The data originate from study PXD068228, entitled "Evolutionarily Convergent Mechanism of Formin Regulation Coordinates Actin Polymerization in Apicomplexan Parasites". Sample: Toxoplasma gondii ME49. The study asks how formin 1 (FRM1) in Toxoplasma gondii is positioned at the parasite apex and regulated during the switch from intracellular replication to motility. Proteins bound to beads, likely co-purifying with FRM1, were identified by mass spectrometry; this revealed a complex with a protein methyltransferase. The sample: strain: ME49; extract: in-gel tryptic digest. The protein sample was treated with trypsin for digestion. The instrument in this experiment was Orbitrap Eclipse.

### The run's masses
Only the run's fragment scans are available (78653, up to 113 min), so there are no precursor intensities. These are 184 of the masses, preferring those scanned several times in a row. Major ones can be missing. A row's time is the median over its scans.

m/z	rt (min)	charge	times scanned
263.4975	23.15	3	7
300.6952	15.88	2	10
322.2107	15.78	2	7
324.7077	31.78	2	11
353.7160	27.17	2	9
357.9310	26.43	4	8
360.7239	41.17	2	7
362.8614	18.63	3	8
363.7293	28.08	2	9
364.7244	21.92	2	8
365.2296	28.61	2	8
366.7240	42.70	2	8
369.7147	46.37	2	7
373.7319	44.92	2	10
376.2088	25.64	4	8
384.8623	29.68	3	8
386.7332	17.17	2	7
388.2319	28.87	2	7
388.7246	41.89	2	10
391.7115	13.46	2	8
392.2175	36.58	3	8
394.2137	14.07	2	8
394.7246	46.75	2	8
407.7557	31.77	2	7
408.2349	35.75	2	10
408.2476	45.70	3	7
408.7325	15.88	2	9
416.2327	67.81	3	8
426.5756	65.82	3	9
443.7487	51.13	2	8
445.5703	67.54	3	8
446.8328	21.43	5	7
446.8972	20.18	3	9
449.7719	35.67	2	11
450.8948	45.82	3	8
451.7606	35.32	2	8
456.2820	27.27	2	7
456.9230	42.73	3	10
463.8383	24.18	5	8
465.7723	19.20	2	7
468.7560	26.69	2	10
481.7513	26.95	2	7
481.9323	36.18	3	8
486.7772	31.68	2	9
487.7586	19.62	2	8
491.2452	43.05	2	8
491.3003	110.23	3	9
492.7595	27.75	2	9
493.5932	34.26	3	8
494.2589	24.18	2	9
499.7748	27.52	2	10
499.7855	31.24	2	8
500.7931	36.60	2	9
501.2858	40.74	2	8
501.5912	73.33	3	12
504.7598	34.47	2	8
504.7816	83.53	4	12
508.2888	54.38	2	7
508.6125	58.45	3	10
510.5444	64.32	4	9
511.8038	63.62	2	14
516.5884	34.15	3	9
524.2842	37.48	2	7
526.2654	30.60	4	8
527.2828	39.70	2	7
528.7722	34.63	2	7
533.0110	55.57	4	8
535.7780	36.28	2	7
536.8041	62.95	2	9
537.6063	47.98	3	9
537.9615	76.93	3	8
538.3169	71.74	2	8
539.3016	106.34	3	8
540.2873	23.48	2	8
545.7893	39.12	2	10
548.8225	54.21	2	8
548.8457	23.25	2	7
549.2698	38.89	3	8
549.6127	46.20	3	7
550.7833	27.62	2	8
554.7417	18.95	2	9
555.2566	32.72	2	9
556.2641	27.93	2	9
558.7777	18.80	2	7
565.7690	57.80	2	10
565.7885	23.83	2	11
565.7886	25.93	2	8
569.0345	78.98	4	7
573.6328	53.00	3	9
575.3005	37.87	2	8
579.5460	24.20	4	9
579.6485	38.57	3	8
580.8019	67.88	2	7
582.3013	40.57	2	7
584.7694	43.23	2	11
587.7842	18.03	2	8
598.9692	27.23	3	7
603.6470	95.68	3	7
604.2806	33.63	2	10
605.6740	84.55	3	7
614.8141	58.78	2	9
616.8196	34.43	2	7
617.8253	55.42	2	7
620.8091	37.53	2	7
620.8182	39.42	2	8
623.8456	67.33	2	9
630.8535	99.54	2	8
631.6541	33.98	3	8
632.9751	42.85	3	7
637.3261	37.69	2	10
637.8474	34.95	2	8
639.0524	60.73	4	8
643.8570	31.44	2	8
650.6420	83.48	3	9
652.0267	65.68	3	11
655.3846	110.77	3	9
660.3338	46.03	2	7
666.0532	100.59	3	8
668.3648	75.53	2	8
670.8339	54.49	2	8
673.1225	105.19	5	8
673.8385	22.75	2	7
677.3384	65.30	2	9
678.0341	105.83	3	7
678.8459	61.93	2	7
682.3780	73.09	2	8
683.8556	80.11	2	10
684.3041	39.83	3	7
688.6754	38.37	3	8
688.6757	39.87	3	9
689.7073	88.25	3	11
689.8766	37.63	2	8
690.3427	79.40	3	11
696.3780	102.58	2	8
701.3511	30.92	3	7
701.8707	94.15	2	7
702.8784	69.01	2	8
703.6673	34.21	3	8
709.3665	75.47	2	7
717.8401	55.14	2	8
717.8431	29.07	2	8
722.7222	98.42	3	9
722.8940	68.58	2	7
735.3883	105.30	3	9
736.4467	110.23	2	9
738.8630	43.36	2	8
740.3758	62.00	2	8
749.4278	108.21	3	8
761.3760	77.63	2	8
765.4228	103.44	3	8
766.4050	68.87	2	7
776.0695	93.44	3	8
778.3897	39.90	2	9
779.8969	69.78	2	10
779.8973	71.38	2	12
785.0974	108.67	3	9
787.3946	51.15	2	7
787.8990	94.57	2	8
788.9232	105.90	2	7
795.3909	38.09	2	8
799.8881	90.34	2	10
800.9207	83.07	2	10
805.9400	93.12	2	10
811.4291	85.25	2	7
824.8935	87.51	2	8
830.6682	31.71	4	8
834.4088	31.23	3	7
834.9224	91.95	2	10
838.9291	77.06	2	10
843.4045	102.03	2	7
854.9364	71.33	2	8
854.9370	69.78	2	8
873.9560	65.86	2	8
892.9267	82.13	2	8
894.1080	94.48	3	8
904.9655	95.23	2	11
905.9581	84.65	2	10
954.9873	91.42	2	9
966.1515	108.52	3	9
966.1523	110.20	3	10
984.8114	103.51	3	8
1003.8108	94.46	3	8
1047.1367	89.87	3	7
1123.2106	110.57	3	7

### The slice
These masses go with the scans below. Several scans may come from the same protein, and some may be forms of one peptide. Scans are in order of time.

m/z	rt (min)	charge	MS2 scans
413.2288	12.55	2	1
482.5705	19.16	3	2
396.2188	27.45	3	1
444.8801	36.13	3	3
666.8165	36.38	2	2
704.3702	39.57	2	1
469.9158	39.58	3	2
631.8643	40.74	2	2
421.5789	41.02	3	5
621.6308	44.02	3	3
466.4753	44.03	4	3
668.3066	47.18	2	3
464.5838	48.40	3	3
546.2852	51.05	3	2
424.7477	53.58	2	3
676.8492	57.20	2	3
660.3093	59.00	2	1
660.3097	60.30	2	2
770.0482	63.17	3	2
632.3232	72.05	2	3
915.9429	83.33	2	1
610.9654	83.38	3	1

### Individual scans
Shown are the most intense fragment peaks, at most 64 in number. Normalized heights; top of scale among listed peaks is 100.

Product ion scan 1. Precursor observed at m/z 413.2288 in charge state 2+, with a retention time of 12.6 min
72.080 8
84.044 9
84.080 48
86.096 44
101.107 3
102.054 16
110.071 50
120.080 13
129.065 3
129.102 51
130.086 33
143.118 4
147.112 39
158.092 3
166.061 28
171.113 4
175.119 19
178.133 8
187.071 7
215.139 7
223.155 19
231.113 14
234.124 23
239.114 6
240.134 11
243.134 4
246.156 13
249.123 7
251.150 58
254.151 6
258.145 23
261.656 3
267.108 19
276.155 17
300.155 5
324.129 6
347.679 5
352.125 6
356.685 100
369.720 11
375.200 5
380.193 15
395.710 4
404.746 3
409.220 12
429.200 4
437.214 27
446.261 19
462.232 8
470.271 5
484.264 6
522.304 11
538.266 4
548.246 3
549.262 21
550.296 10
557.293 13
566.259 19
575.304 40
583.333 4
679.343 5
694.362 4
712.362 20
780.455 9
Leading candidate: LHEGIEK (firm, 99%)
Interpreted peaks: 84.04 = imm E-18 | 84.08 = imm K-17 | 86.10 = imm L/I | 101.11 = imm K | 102.05 = imm E | 110.07 = imm H | 129.10 = y1-18 | 130.09 = y1-17 | 143.12 = internal-GI-28 | 147.11 = y1 | 171.11 = internal-GI | 187.07 = internal-EG | 215.14 = internal-IE-28 | 223.16 = a2 | 239.11 = internal-HE-28 | 243.13 = internal-IE | 251.15 = b2 | 258.15 = y2-18 | 267.11 = internal-HE | 276.16 = y2 | 300.16 = internal-EGI | 324.13 = internal-HEG | 347.68 = y6-18^2 | 356.69 = y6^2 | 380.19 = b3 | 409.22 = a4 | 429.20 = internal-EGIE | 437.21 = b4 | 446.26 = y4 | 522.30 = a5 | 550.30 = b5 | 557.29 = y5-18 | 575.30 = y5 | 679.34 = b6 | 712.36 = y6

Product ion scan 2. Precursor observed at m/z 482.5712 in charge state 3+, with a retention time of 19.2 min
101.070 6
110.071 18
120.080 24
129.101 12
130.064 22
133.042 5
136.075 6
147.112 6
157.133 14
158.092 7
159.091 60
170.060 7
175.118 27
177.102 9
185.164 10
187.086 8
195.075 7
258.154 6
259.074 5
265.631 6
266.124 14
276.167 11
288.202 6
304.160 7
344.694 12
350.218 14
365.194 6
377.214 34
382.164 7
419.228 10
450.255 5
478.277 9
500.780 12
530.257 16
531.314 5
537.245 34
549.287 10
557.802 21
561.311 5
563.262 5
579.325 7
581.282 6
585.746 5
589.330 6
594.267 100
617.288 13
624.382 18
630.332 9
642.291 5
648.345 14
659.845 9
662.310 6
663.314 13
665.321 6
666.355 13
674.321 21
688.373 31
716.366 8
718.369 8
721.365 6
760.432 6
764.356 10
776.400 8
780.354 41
Leading candidate: LVHQTSWGC(cam)TTR (firm, 99%)
Interpreted peaks: 101.07 = imm Q | 110.07 = imm H | 133.04 = imm C(cam) | 158.09 = y1-17 | 159.09 = imm W | 175.12 = y1 | 185.16 = a2 | 258.15 = y2-18 | 266.12 = internal-HQ | 276.17 = y2 | 350.22 = b3 | 365.19 = internal-VHQ | 377.21 = y3 | 382.16 = y6-17^2 | 478.28 = b4 | 537.25 = y4 | 561.31 = b5-18 | 579.33 = b5 | 594.27 = y5 | 648.35 = b6-18 | 666.36 = b6

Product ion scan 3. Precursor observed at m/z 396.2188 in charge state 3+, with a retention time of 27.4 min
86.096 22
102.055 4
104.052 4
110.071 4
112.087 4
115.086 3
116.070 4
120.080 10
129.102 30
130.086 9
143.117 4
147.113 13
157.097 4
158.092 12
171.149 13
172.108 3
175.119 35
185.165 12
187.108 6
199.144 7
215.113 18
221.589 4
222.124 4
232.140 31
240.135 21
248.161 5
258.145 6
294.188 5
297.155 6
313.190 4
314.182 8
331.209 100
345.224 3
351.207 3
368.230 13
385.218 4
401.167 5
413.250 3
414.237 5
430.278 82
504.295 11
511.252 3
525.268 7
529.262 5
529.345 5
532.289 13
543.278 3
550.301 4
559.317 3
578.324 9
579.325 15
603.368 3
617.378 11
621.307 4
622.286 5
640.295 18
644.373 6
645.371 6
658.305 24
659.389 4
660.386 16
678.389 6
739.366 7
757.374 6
Leading candidate: EKGVEDVVVGR (firm, 99%)
Interpreted peaks: 102.06 = a1 | 112.09 = imm R-17 | 129.10 = internal-GV-28 | 157.10 = internal-GV | 158.09 = y1-17 | 171.15 = internal-VV-28 | 175.12 = y1 | 199.14 = internal-VV | 215.11 = y2-17 | 232.14 = y2 | 240.14 = b2-18 | 258.15 = b2 | 297.16 = b3-18 | 314.18 = y3-17 | 331.21 = y3 | 401.17 = internal-GVED | 413.25 = y4-17 | 414.24 = b4 | 430.28 = y4 | 525.27 = b5-18 | 529.35 = y5 | 543.28 = b5 | 640.30 = b6-18 | 644.37 = y6 | 658.31 = b6 | 739.37 = b7-18 | 757.37 = b7

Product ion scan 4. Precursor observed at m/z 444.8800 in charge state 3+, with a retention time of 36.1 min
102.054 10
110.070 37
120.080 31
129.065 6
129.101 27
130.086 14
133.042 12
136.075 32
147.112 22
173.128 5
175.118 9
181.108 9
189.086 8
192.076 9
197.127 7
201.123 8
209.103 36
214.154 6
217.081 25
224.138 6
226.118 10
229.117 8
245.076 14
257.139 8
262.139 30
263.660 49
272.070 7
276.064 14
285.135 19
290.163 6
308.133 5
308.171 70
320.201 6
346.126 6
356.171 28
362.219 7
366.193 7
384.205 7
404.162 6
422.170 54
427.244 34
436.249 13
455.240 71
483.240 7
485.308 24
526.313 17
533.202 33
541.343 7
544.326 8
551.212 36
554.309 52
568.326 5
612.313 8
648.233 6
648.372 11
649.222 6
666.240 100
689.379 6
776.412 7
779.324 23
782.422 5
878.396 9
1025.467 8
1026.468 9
Leading candidate: VAHFVLDEC(cam)DK (firm, 99%)
Interpreted peaks: 102.05 = imm E | 110.07 = imm H | 120.08 = imm F | 129.10 = y1-18 | 130.09 = y1-17 | 133.04 = imm C(cam) | 147.11 = y1 | 181.11 = internal-AH-28 | 201.12 = internal-LD-28 | 209.10 = internal-AH | 217.08 = internal-DE-28 | 229.12 = internal-LD | 245.08 = internal-DE | 257.14 = internal-HF-28 | 262.14 = y2 | 276.06 = internal-C(cam)D | 285.14 = internal-HF | 290.16 = b3-18 | 308.17 = b3 | 356.17 = internal-AHF | 384.21 = internal-HFV | 404.16 = y3-18 | 422.17 = y3 | 427.24 = a4 | 455.24 = b4 | 526.31 = a5 | 533.20 = y4-18 | 551.21 = y4 | 554.31 = b5 | 648.23 = y5-18 | 666.24 = y5 | 779.32 = y6 | 782.42 = b7 | 878.40 = y7 | 1025.47 = y8 | 1026.47 = y8 13C

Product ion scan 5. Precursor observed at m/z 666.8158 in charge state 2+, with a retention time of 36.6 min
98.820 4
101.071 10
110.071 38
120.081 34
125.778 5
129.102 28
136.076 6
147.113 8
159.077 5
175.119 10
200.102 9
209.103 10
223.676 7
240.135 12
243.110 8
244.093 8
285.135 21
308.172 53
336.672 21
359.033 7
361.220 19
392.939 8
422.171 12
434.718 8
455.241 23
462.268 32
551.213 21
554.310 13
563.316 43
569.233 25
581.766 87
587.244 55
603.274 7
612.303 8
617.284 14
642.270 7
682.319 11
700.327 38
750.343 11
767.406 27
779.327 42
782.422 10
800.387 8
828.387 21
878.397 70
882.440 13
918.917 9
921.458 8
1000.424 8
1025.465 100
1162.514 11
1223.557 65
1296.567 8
The same neutral mass as scan 4, at another charge and at about the same time. Shared peaks include scan 4's b5, b7, y1, y3, y4, y6, y7 and y8.
Leading candidate: VAHFVLDEC(cam)DK (firm, 99%)
Interpreted peaks: 110.07 = imm H | 120.08 = imm F | 129.10 = y1-18 | 147.11 = y1 | 209.10 = internal-AH | 285.14 = internal-HF | 308.17 = b3 | 422.17 = y3 | 455.24 = b4 | 551.21 = y4 | 554.31 = b5 | 581.77 = y9^2 | 617.28 = y10^2 | 779.33 = y6 | 782.42 = b7 | 878.40 = y7 | 1025.47 = y8 | 1162.51 = y9
Probably mixed in: EGRDEIQNGDAQKPEDDGFTTVSR, charge 4, m/z 666.81; its peaks: 175.12 = y1 | 361.22 = y3 | 462.27 = y4 | 563.32 = y5 | 587.24 = b5 | 700.33 = b6 | 767.41 = y7 | 828.39 = b7 | 1223.56 = y11

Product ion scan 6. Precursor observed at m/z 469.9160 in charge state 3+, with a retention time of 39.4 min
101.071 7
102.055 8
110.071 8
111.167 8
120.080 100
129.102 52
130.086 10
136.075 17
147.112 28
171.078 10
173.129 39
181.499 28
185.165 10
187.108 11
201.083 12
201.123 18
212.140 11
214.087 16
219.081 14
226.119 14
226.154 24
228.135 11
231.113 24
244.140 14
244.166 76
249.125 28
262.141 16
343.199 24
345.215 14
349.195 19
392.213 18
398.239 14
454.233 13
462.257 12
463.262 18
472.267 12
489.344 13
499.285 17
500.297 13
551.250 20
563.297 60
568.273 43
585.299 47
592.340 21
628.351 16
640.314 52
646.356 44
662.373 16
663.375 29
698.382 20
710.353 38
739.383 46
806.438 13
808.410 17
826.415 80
Leading candidate: KDVQNIFM(ox)ATPK (firm, 99%)
Interpreted peaks: 101.07 = imm Q | 120.08 = imm F | 129.10 = y1-18 | 130.09 = y1-17 | 147.11 = y1 | 219.08 = internal-M(ox)A | 226.12 = b2-18 | 226.15 = y2-18 | 228.14 = internal-VQ | 244.17 = y2 | 343.20 = b3 | 345.22 = y3 | 398.24 = y4-18 | 454.23 = b4-17 | 499.29 = y5-64 | 568.27 = b5-17 | 585.30 = b5 | 640.31 = y11^2 | 646.36 = y6-64 | 698.38 = b6 | 710.35 = y6

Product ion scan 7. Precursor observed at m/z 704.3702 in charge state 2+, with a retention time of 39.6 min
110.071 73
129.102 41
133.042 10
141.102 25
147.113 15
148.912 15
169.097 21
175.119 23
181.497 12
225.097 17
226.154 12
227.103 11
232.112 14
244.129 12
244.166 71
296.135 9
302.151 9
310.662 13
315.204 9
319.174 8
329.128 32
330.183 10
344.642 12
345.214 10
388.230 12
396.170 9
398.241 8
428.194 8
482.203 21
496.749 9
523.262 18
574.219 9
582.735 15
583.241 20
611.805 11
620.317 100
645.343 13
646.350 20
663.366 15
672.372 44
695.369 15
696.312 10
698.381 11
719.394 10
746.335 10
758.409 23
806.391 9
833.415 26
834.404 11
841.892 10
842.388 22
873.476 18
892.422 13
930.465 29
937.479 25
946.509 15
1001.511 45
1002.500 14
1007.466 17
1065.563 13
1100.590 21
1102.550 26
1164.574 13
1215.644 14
The same neutral mass as scan 6, in a different charge state and at about the same time. Shared peaks include that scan's b6, y1, y2 and y3.
Leading candidate: KDVQNIFM(ox)ATPK (firm, 99%)
Interpreted peaks: 129.10 = y1-18 | 147.11 = y1 | 226.15 = y2-18 | 227.10 = b2-17 | 244.13 = b2 | 244.17 = y2 | 315.20 = a3 | 345.21 = y3 | 398.24 = y4-18 | 496.75 = b8^2 | 523.26 = b9-18^2 | 672.37 = p-64^2 | 695.37 = p-18^2 | 698.38 = b6 | 937.48 = y8 | 1164.57 = b10 | 1215.64 = y11-64

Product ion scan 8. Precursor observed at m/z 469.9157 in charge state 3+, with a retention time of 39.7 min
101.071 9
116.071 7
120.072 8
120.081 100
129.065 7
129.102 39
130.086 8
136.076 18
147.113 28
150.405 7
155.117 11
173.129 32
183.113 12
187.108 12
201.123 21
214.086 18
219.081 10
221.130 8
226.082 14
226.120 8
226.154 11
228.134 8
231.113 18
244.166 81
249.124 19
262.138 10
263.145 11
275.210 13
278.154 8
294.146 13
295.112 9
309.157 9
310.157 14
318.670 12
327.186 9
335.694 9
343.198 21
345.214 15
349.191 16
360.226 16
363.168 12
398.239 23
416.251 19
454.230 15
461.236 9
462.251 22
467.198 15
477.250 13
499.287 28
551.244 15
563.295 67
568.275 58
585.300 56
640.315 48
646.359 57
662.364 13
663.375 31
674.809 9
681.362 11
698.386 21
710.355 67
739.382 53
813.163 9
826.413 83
Same neutral mass as scan 7, in a different charge state and at about the same time. Recurring here: scan 7's b6, y1, y2 and y3.
Leading candidate: KDVQNIFM(ox)ATPK (firm, 99%)
Interpreted peaks: 101.07 = imm Q | 120.08 = imm F | 129.10 = y1-18 | 130.09 = y1-17 | 147.11 = y1 | 219.08 = internal-M(ox)A | 226.12 = b2-18 | 226.15 = y2-18 | 228.13 = internal-VQ | 244.17 = y2 | 295.11 = internal-FM(ox) | 343.20 = b3 | 345.21 = y3 | 398.24 = y4-18 | 416.25 = y4 | 454.23 = b4-17 | 467.20 = internal-FM(ox)AT | 499.29 = y5-64 | 568.28 = b5-17 | 585.30 = b5 | 646.36 = y6-64 | 681.36 = b6-17 | 698.39 = b6 | 710.36 = y6

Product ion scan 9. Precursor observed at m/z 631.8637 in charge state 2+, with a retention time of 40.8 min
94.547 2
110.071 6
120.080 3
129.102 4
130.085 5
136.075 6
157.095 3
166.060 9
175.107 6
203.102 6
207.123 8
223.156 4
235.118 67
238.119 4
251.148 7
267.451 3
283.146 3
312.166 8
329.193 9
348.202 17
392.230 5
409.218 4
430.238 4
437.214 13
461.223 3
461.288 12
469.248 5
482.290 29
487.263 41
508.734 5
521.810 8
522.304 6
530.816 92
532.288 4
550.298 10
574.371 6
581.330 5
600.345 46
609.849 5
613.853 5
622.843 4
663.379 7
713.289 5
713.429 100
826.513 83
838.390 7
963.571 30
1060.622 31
Leading candidate: TTPHILIGTPGR (firm, 99%)
Interpreted peaks: 110.07 = imm H | 175.11 = a2 | 203.10 = b2 | 207.12 = internal-PH-28 | 223.16 = internal-HI-28 | 235.12 = internal-PH | 251.15 = internal-HI | 312.17 = y3-17 | 329.19 = y3 | 348.20 = internal-PHI | 409.22 = a4 | 430.24 = y4 | 437.21 = b4 | 461.29 = internal-PHIL | 469.25 = y5-18 | 482.29 = y9^2 | 487.26 = y5 | 521.81 = y10-18^2 | 522.30 = y10-17^2 | 530.82 = y10^2 | 532.29 = b5-18 | 550.30 = b5 | 574.37 = internal-PHILI | 600.35 = y6 | 663.38 = b6 | 713.43 = y7 | 826.51 = y8 | 963.57 = y9 | 1060.62 = y10

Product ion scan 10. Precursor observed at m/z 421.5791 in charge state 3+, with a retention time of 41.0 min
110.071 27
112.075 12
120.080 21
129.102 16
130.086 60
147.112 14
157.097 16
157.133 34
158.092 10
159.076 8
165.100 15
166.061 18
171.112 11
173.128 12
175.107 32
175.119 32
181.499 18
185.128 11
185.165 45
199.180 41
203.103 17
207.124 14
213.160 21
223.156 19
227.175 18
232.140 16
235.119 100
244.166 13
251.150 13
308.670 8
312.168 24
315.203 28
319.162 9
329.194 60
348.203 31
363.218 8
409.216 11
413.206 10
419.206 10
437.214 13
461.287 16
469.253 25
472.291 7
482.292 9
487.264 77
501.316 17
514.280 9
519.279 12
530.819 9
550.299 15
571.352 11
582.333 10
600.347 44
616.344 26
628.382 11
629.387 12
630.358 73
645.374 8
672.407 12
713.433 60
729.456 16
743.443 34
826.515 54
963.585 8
The same neutral mass as scan 9, at another charge and at about the same time. The peaks in common include that scan's y3, y5, y6, y7, y8, y9, y9^2 and y10^2.
Leading candidate: TTPHILIGTPGR (firm, 99%)
Interpreted peaks: 110.07 = imm H | 158.09 = y1-17 | 165.10 = y3^2 | 175.11 = a2 | 175.12 = y1 | 203.10 = b2 | 232.14 = y2 | 312.17 = y3-17 | 329.19 = y3 | 348.20 = internal-PHI | 419.21 = b4-18 | 437.21 = b4 | 461.29 = internal-PHIL | 469.25 = y5-18 | 482.29 = y9^2 | 487.26 = y5 | 530.82 = y10^2 | 550.30 = b5 | 582.33 = y6-18 | 600.35 = y6 | 645.37 = b6-18 | 713.43 = y7 | 826.52 = y8 | 963.59 = y9

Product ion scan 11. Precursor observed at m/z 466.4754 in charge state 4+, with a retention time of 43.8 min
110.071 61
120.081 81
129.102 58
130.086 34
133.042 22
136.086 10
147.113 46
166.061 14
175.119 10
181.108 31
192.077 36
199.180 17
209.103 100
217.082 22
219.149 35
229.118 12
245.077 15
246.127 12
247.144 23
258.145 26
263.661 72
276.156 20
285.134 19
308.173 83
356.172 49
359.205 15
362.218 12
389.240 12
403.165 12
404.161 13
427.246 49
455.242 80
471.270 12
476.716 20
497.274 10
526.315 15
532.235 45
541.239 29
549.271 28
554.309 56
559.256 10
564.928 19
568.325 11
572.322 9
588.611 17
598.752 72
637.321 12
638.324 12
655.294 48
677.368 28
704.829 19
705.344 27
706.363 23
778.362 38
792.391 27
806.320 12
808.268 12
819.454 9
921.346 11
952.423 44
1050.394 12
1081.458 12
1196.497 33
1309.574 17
Relative to scan 4, the neutral mass is about 530.25 Da heavier. Recurring here: scan 4's b3, b4, b5 and y1. Moved by the same mass: that scan's y2 to 792.39 (y6 here), y3 to 952.42 (y7 here), y4 to 1081.46 (y8 here), y5 to 1196.50 (y9 here), y6 to 1309.57 (y10 here).
Leading candidate: VAHFVLDEC(cam)DKC(cam)LEK (firm, 99%)
Interpreted peaks: 110.07 = imm H | 120.08 = imm F | 129.10 = y1-18 | 130.09 = y1-17 | 133.04 = imm C(cam) | 147.11 = y1 | 181.11 = internal-AH-28 | 209.10 = internal-AH | 217.08 = internal-DE-28 | 219.15 = internal-FV-28 | 229.12 = internal-LD | 245.08 = internal-DE | 247.14 = internal-FV | 258.15 = y2-18 | 276.16 = y2 | 285.13 = internal-HF | 308.17 = b3 | 356.17 = internal-AHF | 389.24 = y3 | 403.17 = internal-C(cam)LE | 404.16 = internal-C(cam)DK | 427.25 = a4 | 455.24 = b4 | 476.72 = y7^2 | 526.32 = a5 | 541.24 = y8^2 | 549.27 = y4 | 554.31 = b5 | 564.93 = y13^3 | 588.61 = y14^3 | 598.75 = y9^2 | 655.29 = y10^2 | 677.37 = y5 | 704.83 = y11^2 | 778.36 = y12^2 | 792.39 = y6 | 952.42 = y7 | 1081.46 = y8 | 1196.50 = y9 | 1309.57 = y10

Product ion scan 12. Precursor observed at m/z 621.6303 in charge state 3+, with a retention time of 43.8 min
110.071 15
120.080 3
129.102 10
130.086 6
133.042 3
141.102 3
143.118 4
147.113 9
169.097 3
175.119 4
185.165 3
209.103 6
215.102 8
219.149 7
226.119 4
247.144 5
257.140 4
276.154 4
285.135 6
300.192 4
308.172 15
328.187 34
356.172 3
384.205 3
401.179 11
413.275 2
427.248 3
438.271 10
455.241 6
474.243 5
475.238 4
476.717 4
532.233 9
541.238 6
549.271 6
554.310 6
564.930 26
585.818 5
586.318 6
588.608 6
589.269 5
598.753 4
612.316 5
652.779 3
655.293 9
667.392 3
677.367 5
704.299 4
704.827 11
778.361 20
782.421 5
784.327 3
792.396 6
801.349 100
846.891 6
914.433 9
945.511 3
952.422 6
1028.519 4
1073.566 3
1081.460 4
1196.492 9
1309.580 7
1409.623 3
Same neutral mass as scan 11, at another charge and at about the same time. Shared peaks include that scan's y9, y9^2, y10, y10^2, y11^2, y12^2, y13^3 and y14^3.
Leading candidate: VAHFVLDEC(cam)DKC(cam)LEK (firm, 99%)
Interpreted peaks: 110.07 = imm H | 120.08 = imm F | 129.10 = y1-18 | 130.09 = y1-17 | 133.04 = imm C(cam) | 143.12 = a2 | 147.11 = y1 | 276.15 = y2 | 308.17 = b3 | 328.19 = internal-VLD | 356.17 = internal-AHF | 384.21 = internal-HFV | 427.25 = a4 | 455.24 = b4 | 476.72 = y7^2 | 541.24 = y8^2 | 549.27 = y4 | 554.31 = b5 | 564.93 = y13^3 | 588.61 = y14^3 | 598.75 = y9^2 | 655.29 = y10^2 | 667.39 = b6 | 677.37 = y5 | 704.83 = y11^2 | 778.36 = y12^2 | 782.42 = b7 | 792.40 = y6 | 846.89 = y13^2 | 952.42 = y7 | 1081.46 = y8 | 1196.49 = y9 | 1309.58 = y10

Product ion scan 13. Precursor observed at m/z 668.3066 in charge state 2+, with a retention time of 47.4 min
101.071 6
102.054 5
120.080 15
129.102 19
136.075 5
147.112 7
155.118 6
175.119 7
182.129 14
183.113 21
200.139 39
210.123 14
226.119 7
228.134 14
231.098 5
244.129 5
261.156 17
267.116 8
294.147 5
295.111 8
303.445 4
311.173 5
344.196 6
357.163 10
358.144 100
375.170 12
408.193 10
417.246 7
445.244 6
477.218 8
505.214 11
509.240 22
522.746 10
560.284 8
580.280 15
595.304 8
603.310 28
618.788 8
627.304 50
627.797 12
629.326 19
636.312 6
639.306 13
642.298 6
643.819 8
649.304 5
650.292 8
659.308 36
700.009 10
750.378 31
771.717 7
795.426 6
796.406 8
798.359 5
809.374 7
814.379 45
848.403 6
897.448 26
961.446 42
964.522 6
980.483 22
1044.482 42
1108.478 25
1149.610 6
Leading candidate: QVM(ox)FFSATM(ox)NK (firm, 99%)
Interpreted peaks: 101.07 = a1 | 120.08 = imm F | 129.10 = y1-18 | 147.11 = y1 | 200.14 = a2 | 210.12 = b2-18 | 228.13 = b2 | 244.13 = y2-17 | 261.16 = y2 | 267.12 = internal-M(ox)F-28 | 295.11 = internal-M(ox)F | 311.17 = b3-64 | 344.20 = y3-64 | 357.16 = b3-18 | 358.14 = b3-17 | 375.17 = b3 | 408.19 = y3 | 445.24 = y4-64 | 505.21 = b4-17 | 509.24 = y4 | 580.28 = y5 | 603.31 = y6-64 | 636.31 = p-64^2 | 649.30 = y6-18 | 650.29 = y6-17 | 659.31 = p-18^2 | 750.38 = y7-64 | 809.37 = b7-18 | 814.38 = y7 | 897.45 = y8-64 | 961.45 = y8 | 1044.48 = y9-64 | 1108.48 = y9

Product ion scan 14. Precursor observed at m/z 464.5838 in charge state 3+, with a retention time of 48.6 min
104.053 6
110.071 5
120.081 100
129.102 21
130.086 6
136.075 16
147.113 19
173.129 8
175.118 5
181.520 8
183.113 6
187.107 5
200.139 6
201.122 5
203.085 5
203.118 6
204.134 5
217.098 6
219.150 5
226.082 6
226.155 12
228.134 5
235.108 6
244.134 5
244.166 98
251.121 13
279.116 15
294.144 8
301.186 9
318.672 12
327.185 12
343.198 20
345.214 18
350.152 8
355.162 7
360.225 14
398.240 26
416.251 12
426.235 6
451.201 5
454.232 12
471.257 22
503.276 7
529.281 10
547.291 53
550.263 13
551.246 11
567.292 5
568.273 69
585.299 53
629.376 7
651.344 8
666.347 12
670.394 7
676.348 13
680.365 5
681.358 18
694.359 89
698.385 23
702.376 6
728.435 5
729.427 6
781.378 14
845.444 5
Compared with scan 8, this peptide measures about 16.00 Da lighter. Recurring here: that scan's b3, b5, b6, y1, y2, y3 and y4. Shifted by that mass: scan 8's y6 to 694.36.
Leading candidate: KDVQNIFMATPK (firm, 99%)
Interpreted peaks: 104.05 = imm M | 120.08 = imm F | 129.10 = y1-18 | 130.09 = y1-17 | 147.11 = y1 | 200.14 = internal-VQ-28 | 203.09 = internal-MA | 226.16 = y2-18 | 228.13 = internal-VQ | 244.17 = y2 | 251.12 = internal-FM-28 | 279.12 = internal-FM | 343.20 = b3 | 345.21 = y3 | 350.15 = internal-FMA | 398.24 = y4-18 | 416.25 = y4 | 451.20 = internal-FMAT | 454.23 = b4-17 | 471.26 = b4 | 529.28 = y5-18 | 547.29 = y5 | 567.29 = b5-18 | 568.27 = b5-17 | 585.30 = b5 | 676.35 = y6-18 | 681.36 = b6-17 | 694.36 = y6 | 698.39 = b6 | 845.44 = b7

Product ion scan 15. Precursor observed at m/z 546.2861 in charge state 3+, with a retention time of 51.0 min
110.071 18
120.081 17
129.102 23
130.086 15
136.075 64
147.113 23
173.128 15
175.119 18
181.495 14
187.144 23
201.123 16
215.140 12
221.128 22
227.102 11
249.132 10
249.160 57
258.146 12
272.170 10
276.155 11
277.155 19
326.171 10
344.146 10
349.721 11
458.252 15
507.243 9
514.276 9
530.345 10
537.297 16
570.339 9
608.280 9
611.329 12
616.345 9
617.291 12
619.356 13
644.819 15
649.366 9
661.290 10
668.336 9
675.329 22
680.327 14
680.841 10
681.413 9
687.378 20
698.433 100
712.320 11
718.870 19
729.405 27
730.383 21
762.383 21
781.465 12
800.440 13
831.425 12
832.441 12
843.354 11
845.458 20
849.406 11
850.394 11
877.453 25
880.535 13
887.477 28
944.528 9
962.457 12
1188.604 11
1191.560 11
Leading candidate: ISTFDEVM(ox)PALNRK (firm, 99%)
Interpreted peaks: 120.08 = imm F | 129.10 = y1-18 | 130.09 = y1-17 | 147.11 = y1 | 173.13 = a2 | 201.12 = b2 | 344.15 = internal-DEV | 349.72 = y6^2 | 530.35 = y4 | 537.30 = y9^2 | 668.34 = y11^2 | 681.41 = y6-17 | 698.43 = y6 | 718.87 = y12^2 | 730.38 = y13-64^2 | 762.38 = y13^2 | 781.47 = y7-64 | 845.46 = y7 | 880.54 = y8-64 | 944.53 = y8 | 1188.60 = y10

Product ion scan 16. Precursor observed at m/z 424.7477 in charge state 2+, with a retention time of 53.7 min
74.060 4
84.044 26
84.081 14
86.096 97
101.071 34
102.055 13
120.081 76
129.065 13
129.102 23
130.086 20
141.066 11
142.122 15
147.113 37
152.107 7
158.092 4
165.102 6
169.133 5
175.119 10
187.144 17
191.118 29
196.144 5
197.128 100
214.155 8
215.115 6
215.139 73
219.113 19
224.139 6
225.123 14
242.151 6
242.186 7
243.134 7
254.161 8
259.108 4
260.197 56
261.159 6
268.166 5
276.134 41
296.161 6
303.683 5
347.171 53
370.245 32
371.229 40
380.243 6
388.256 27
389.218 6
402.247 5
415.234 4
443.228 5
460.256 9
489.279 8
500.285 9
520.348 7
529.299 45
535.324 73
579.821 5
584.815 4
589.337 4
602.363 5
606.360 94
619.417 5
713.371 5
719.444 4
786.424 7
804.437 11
Leading candidate: ELAFQIK (firm, 99%)
Interpreted peaks: 84.04 = imm E-18 | 84.08 = imm K-17 | 86.10 = imm L/I | 101.07 = imm Q | 102.06 = a1 | 120.08 = imm F | 129.10 = y1-18 | 130.09 = y1-17 | 147.11 = y1 | 191.12 = internal-AF-28 | 214.16 = internal-QI-28 | 215.14 = a2 | 219.11 = internal-AF | 225.12 = b2-18 | 242.15 = internal-QI | 242.19 = y2-18 | 243.13 = b2 | 260.20 = y2 | 268.17 = y4^2 | 276.13 = internal-FQ | 296.16 = b3-18 | 303.68 = y5^2 | 347.17 = internal-AFQ | 370.25 = y3-18 | 371.23 = y3-17 | 388.26 = y3 | 389.22 = internal-FQI | 443.23 = b4-18 | 460.26 = internal-LAFQ | 535.32 = y4 | 589.34 = y5-17 | 606.36 = y5 | 719.44 = y6

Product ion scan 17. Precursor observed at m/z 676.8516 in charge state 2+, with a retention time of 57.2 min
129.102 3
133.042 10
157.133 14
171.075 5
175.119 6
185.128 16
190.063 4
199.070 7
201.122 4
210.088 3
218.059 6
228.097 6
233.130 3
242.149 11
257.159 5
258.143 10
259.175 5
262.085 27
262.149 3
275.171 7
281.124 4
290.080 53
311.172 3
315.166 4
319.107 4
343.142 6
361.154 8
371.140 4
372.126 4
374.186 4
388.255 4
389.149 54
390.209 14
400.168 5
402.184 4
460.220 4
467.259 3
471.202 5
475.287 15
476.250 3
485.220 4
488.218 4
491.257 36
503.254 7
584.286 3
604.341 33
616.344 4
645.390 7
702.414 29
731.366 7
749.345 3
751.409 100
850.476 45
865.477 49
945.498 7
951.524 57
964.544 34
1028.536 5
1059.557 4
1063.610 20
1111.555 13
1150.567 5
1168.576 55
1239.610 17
Leading candidate: C(cam)EVVYGGISIQK (good, 90%)
Interpreted peaks: 129.10 = y1-18 | 133.04 = a1 | 257.16 = y2-18 | 258.14 = y2-17 | 262.09 = a2 | 275.17 = y2 | 290.08 = b2 | 315.17 = internal-GGIS | 361.15 = a3 | 371.14 = b3-18 | 388.26 = y3 | 389.15 = b3 | 460.22 = a4 | 475.29 = y4 | 488.22 = b4 | 645.39 = y6 | 702.41 = y7 | 865.48 = y8 | 964.54 = y9 | 1063.61 = y10
Probably mixed in: M(ox)LM(ox)TLDIPGSSR, charge 2, m/z 676.83; its peaks: 175.12 = y1 | 262.15 = y2 | 503.25 = y5 | 616.34 = y6 | 731.37 = y7 | 945.50 = y9

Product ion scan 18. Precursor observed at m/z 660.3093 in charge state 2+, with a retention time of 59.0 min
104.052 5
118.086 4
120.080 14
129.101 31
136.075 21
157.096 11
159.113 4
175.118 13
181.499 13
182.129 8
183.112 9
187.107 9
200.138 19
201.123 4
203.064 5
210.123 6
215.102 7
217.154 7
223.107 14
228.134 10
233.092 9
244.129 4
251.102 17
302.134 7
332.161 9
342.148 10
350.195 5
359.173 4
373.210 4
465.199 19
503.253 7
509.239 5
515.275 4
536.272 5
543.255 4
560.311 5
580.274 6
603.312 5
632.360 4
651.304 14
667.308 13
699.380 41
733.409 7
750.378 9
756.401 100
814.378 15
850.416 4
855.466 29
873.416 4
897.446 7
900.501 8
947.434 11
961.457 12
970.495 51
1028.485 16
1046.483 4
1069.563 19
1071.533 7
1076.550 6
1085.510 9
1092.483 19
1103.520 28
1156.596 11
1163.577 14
Against scan 13, the neutral mass is about 15.99 Da lighter. The peaks in common include that scan's b2, y4, y5 and y7. Moved by the same mass: scan 13's b3 to 359.17, y9 to 1092.48.
Leading candidate: QVMFFSATM(ox)NK (firm, 99%)
Interpreted peaks: 104.05 = imm M | 120.08 = imm F | 129.10 = y1-18 | 200.14 = a2 | 210.12 = b2-18 | 228.13 = b2 | 244.13 = y2-17 | 342.15 = b3-17 | 359.17 = b3 | 509.24 = y4 | 580.27 = y5 | 603.31 = y6-64 | 651.30 = p-18^2 | 667.31 = y6 | 750.38 = y7-64 | 814.38 = y7 | 897.45 = y8-64 | 1028.49 = y9-64 | 1092.48 = y9
Probably mixed in: YSVDVGPVNVDR, charge 2, m/z 660.33; its peaks: 175.12 = y1 | 251.10 = b2 | 465.20 = b4 | 699.38 = y6 | 756.40 = y7 | 855.47 = y8 | 970.50 = y9 | 1069.56 = y10 | 1156.60 = y11

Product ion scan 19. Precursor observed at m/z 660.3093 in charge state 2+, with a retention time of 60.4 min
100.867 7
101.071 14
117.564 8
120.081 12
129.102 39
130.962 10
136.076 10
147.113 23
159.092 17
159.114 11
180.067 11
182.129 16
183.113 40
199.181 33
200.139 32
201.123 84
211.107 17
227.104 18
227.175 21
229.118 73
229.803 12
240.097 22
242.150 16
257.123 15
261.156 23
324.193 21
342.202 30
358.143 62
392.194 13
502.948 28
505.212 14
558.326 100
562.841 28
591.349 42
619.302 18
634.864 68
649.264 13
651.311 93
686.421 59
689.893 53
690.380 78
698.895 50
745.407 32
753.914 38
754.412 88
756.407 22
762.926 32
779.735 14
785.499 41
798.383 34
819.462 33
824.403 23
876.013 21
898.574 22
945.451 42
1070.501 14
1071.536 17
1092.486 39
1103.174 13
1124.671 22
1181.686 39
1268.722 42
Against scan 13, this peptide measures about 15.99 Da lighter. The peaks in common include that scan's y1 and y2. Shifted by that mass: scan 13's y3 to 392.19, y7 to 798.38, y8 to 945.45, y9 to 1092.49.
Leading candidate: QVM(ox)FFSATMNK (firm, 99%)
Interpreted peaks: 101.07 = a1 | 120.08 = imm F | 129.10 = y1-18 | 147.11 = y1 | 200.14 = a2 | 211.11 = b2-17 | 261.16 = y2 | 358.14 = b3-17 | 392.19 = y3 | 505.21 = b4-17 | 651.31 = y6 | 798.38 = y7 | 945.45 = y8 | 1092.49 = y9

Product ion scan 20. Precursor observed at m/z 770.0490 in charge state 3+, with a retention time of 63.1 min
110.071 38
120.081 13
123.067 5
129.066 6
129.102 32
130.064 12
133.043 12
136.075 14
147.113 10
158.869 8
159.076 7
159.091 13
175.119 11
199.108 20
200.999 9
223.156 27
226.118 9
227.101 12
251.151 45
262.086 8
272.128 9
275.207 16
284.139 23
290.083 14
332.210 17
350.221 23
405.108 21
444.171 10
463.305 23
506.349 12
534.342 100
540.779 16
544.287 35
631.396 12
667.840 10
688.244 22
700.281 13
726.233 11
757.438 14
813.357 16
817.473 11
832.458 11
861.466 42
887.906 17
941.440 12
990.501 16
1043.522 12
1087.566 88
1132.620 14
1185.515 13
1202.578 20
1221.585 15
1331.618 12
Leading candidate: HLVLAPWC(cam)EDPESEEQIKK (firm, 99%)
Interpreted peaks: 110.07 = imm H | 129.10 = y1-18 | 133.04 = imm C(cam) | 147.11 = y1 | 159.09 = imm W | 199.11 = internal-PE-28 | 223.16 = a2 | 227.10 = internal-PE | 251.15 = b2 | 262.09 = internal-C(cam)E-28 | 275.21 = y2 | 284.14 = internal-PW | 290.08 = internal-C(cam)E | 332.21 = b3-18 | 350.22 = b3 | 405.11 = internal-C(cam)ED | 444.17 = internal-PWC(cam) | 463.31 = b4 | 506.35 = a5 | 534.34 = b5 | 544.29 = y9^2 | 631.40 = b6 | 688.24 = internal-PWC(cam)ED | 700.28 = internal-PESEEQ | 817.47 = b7 | 861.47 = y7 | 887.91 = y14^2 | 990.50 = y8 | 1087.57 = y9 | 1202.58 = y10 | 1221.59 = b10 | 1331.62 = y11

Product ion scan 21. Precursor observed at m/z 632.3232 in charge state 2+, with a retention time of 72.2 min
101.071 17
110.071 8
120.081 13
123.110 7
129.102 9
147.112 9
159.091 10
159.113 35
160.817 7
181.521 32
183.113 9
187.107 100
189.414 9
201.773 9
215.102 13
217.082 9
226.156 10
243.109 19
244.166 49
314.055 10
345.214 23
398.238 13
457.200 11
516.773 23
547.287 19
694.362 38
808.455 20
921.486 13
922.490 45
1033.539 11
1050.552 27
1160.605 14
Against scan 14, the neutral mass is about 128.10 Da lighter. The peaks in common include that scan's y1, y2, y3, y5 and y6. Moved by the same mass: that scan's b3 to 215.10 (b2 here), b5 to 457.20 (b4 here).
Leading candidate: DVQNIFMATPK (firm, 99%)
Interpreted peaks: 101.07 = imm Q | 120.08 = imm F | 129.10 = y1-18 | 147.11 = y1 | 187.11 = a2 | 215.10 = b2 | 226.16 = y2-18 | 243.11 = internal-QN | 244.17 = y2 | 345.21 = y3 | 398.24 = y4-18 | 457.20 = b4 | 547.29 = y5 | 694.36 = y6 | 921.49 = y8

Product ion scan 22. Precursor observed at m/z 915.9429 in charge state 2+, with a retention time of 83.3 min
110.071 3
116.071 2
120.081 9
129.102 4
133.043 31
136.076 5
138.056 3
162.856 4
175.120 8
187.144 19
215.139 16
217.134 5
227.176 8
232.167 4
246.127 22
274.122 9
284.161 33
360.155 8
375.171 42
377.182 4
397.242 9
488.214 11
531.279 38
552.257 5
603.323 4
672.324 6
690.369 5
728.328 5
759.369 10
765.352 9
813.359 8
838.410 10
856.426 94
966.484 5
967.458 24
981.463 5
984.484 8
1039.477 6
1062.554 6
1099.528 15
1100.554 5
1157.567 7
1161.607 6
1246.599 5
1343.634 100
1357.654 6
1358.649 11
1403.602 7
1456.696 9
Leading candidate: TLC(cam)IPFDQPPMPEGTK (firm, 99%)
Interpreted peaks: 120.08 = imm F | 129.10 = y1-18 | 133.04 = imm C(cam) | 187.14 = a2 | 215.14 = b2 | 246.13 = internal-LC(cam)-28 | 274.12 = internal-LC(cam) | 360.16 = internal-PFD | 375.17 = b3 | 488.21 = internal-PFDQ | 531.28 = y5 | 672.32 = y12^2 | 759.37 = y7 | 838.41 = y8-18 | 856.43 = y8 | 966.48 = y9-18 | 967.46 = y9-17 | 984.48 = y9 | 1099.53 = y10 | 1246.60 = y11 | 1343.63 = y12 | 1456.70 = y13

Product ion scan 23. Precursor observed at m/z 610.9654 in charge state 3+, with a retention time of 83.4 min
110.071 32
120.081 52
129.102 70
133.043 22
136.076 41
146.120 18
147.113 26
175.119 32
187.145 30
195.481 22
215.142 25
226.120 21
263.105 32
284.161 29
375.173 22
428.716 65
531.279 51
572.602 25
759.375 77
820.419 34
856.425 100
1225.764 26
Same neutral mass as scan 22, in a different charge state and at about the same time. Shared peaks include scan 22's b2, b3, y5, y7 and y8.
Leading candidate: TLC(cam)IPFDQPPMPEGTK (good, 90%)
Interpreted peaks: 120.08 = imm F | 129.10 = y1-18 | 133.04 = imm C(cam) | 147.11 = y1 | 187.15 = a2 | 215.14 = b2 | 226.12 = internal-QP | 263.11 = internal-FD | 375.17 = b3 | 428.72 = y8^2 | 531.28 = y5 | 759.38 = y7 | 856.43 = y8

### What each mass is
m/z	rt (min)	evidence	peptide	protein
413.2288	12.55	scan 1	LHEGIEK	proline--tRNA ligase (S8G8I1)
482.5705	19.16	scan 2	LVHQTSWGC(cam)TTR	proline--tRNA ligase (S8G8I1)
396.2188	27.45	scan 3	EKGVEDVVVGR	DDX39
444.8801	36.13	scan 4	VAHFVLDEC(cam)DK	DDX39
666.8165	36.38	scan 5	VAHFVLDEC(cam)DK	DDX39
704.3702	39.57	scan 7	KDVQNIFM(ox)ATPK	DDX39
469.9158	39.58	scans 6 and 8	KDVQNIFM(ox)ATPK	DDX39
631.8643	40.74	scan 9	TTPHILIGTPGR	DDX39
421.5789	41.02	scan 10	TTPHILIGTPGR	DDX39
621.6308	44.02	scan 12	VAHFVLDEC(cam)DKC(cam)LEK	DDX39
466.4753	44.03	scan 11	VAHFVLDEC(cam)DKC(cam)LEK	DDX39
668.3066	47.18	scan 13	QVM(ox)FFSATM(ox)NK	DDX39
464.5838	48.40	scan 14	KDVQNIFMATPK	DDX39
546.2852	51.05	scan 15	ISTFDEVM(ox)PALNRK	proline--tRNA ligase (S8G8I1)
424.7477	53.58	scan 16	ELAFQIK	DDX39
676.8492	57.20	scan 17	C(cam)EVVYGGISIQK	DDX39
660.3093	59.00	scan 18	QVMFFSATM(ox)NK	DDX39
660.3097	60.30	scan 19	QVM(ox)FFSATMNK	DDX39
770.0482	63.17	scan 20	HLVLAPWC(cam)EDPESEEQIKK	proline--tRNA ligase (S8G8I1)
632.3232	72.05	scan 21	DVQNIFMATPK	DDX39
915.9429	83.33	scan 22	TLC(cam)IPFDQPPMPEGTK	proline--tRNA ligase (S8G8I1)
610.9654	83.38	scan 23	TLC(cam)IPFDQPPMPEGTK	proline--tRNA ligase (S8G8I1)

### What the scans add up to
- Scans 1, 2, 15, 20, 22 and 23: 5 peptides of proline--tRNA ligase (TGME49_219850, S8G8I1). These scans cover residues 583-594, 732-771 and 797-812 of its 830 residues.
- Scans 3, 4, 5, 6, 7, 8, 9, 10, 11, 12, 13, 14, 16, 17, 18, 19 and 21: 9 peptides of RNA helicase (DDX39, A0A125YNR2). These scans cover residues 25-35, 130-136, 151-162, 172-183, 198-212, 217-228 and 231-241 of its 434 residues.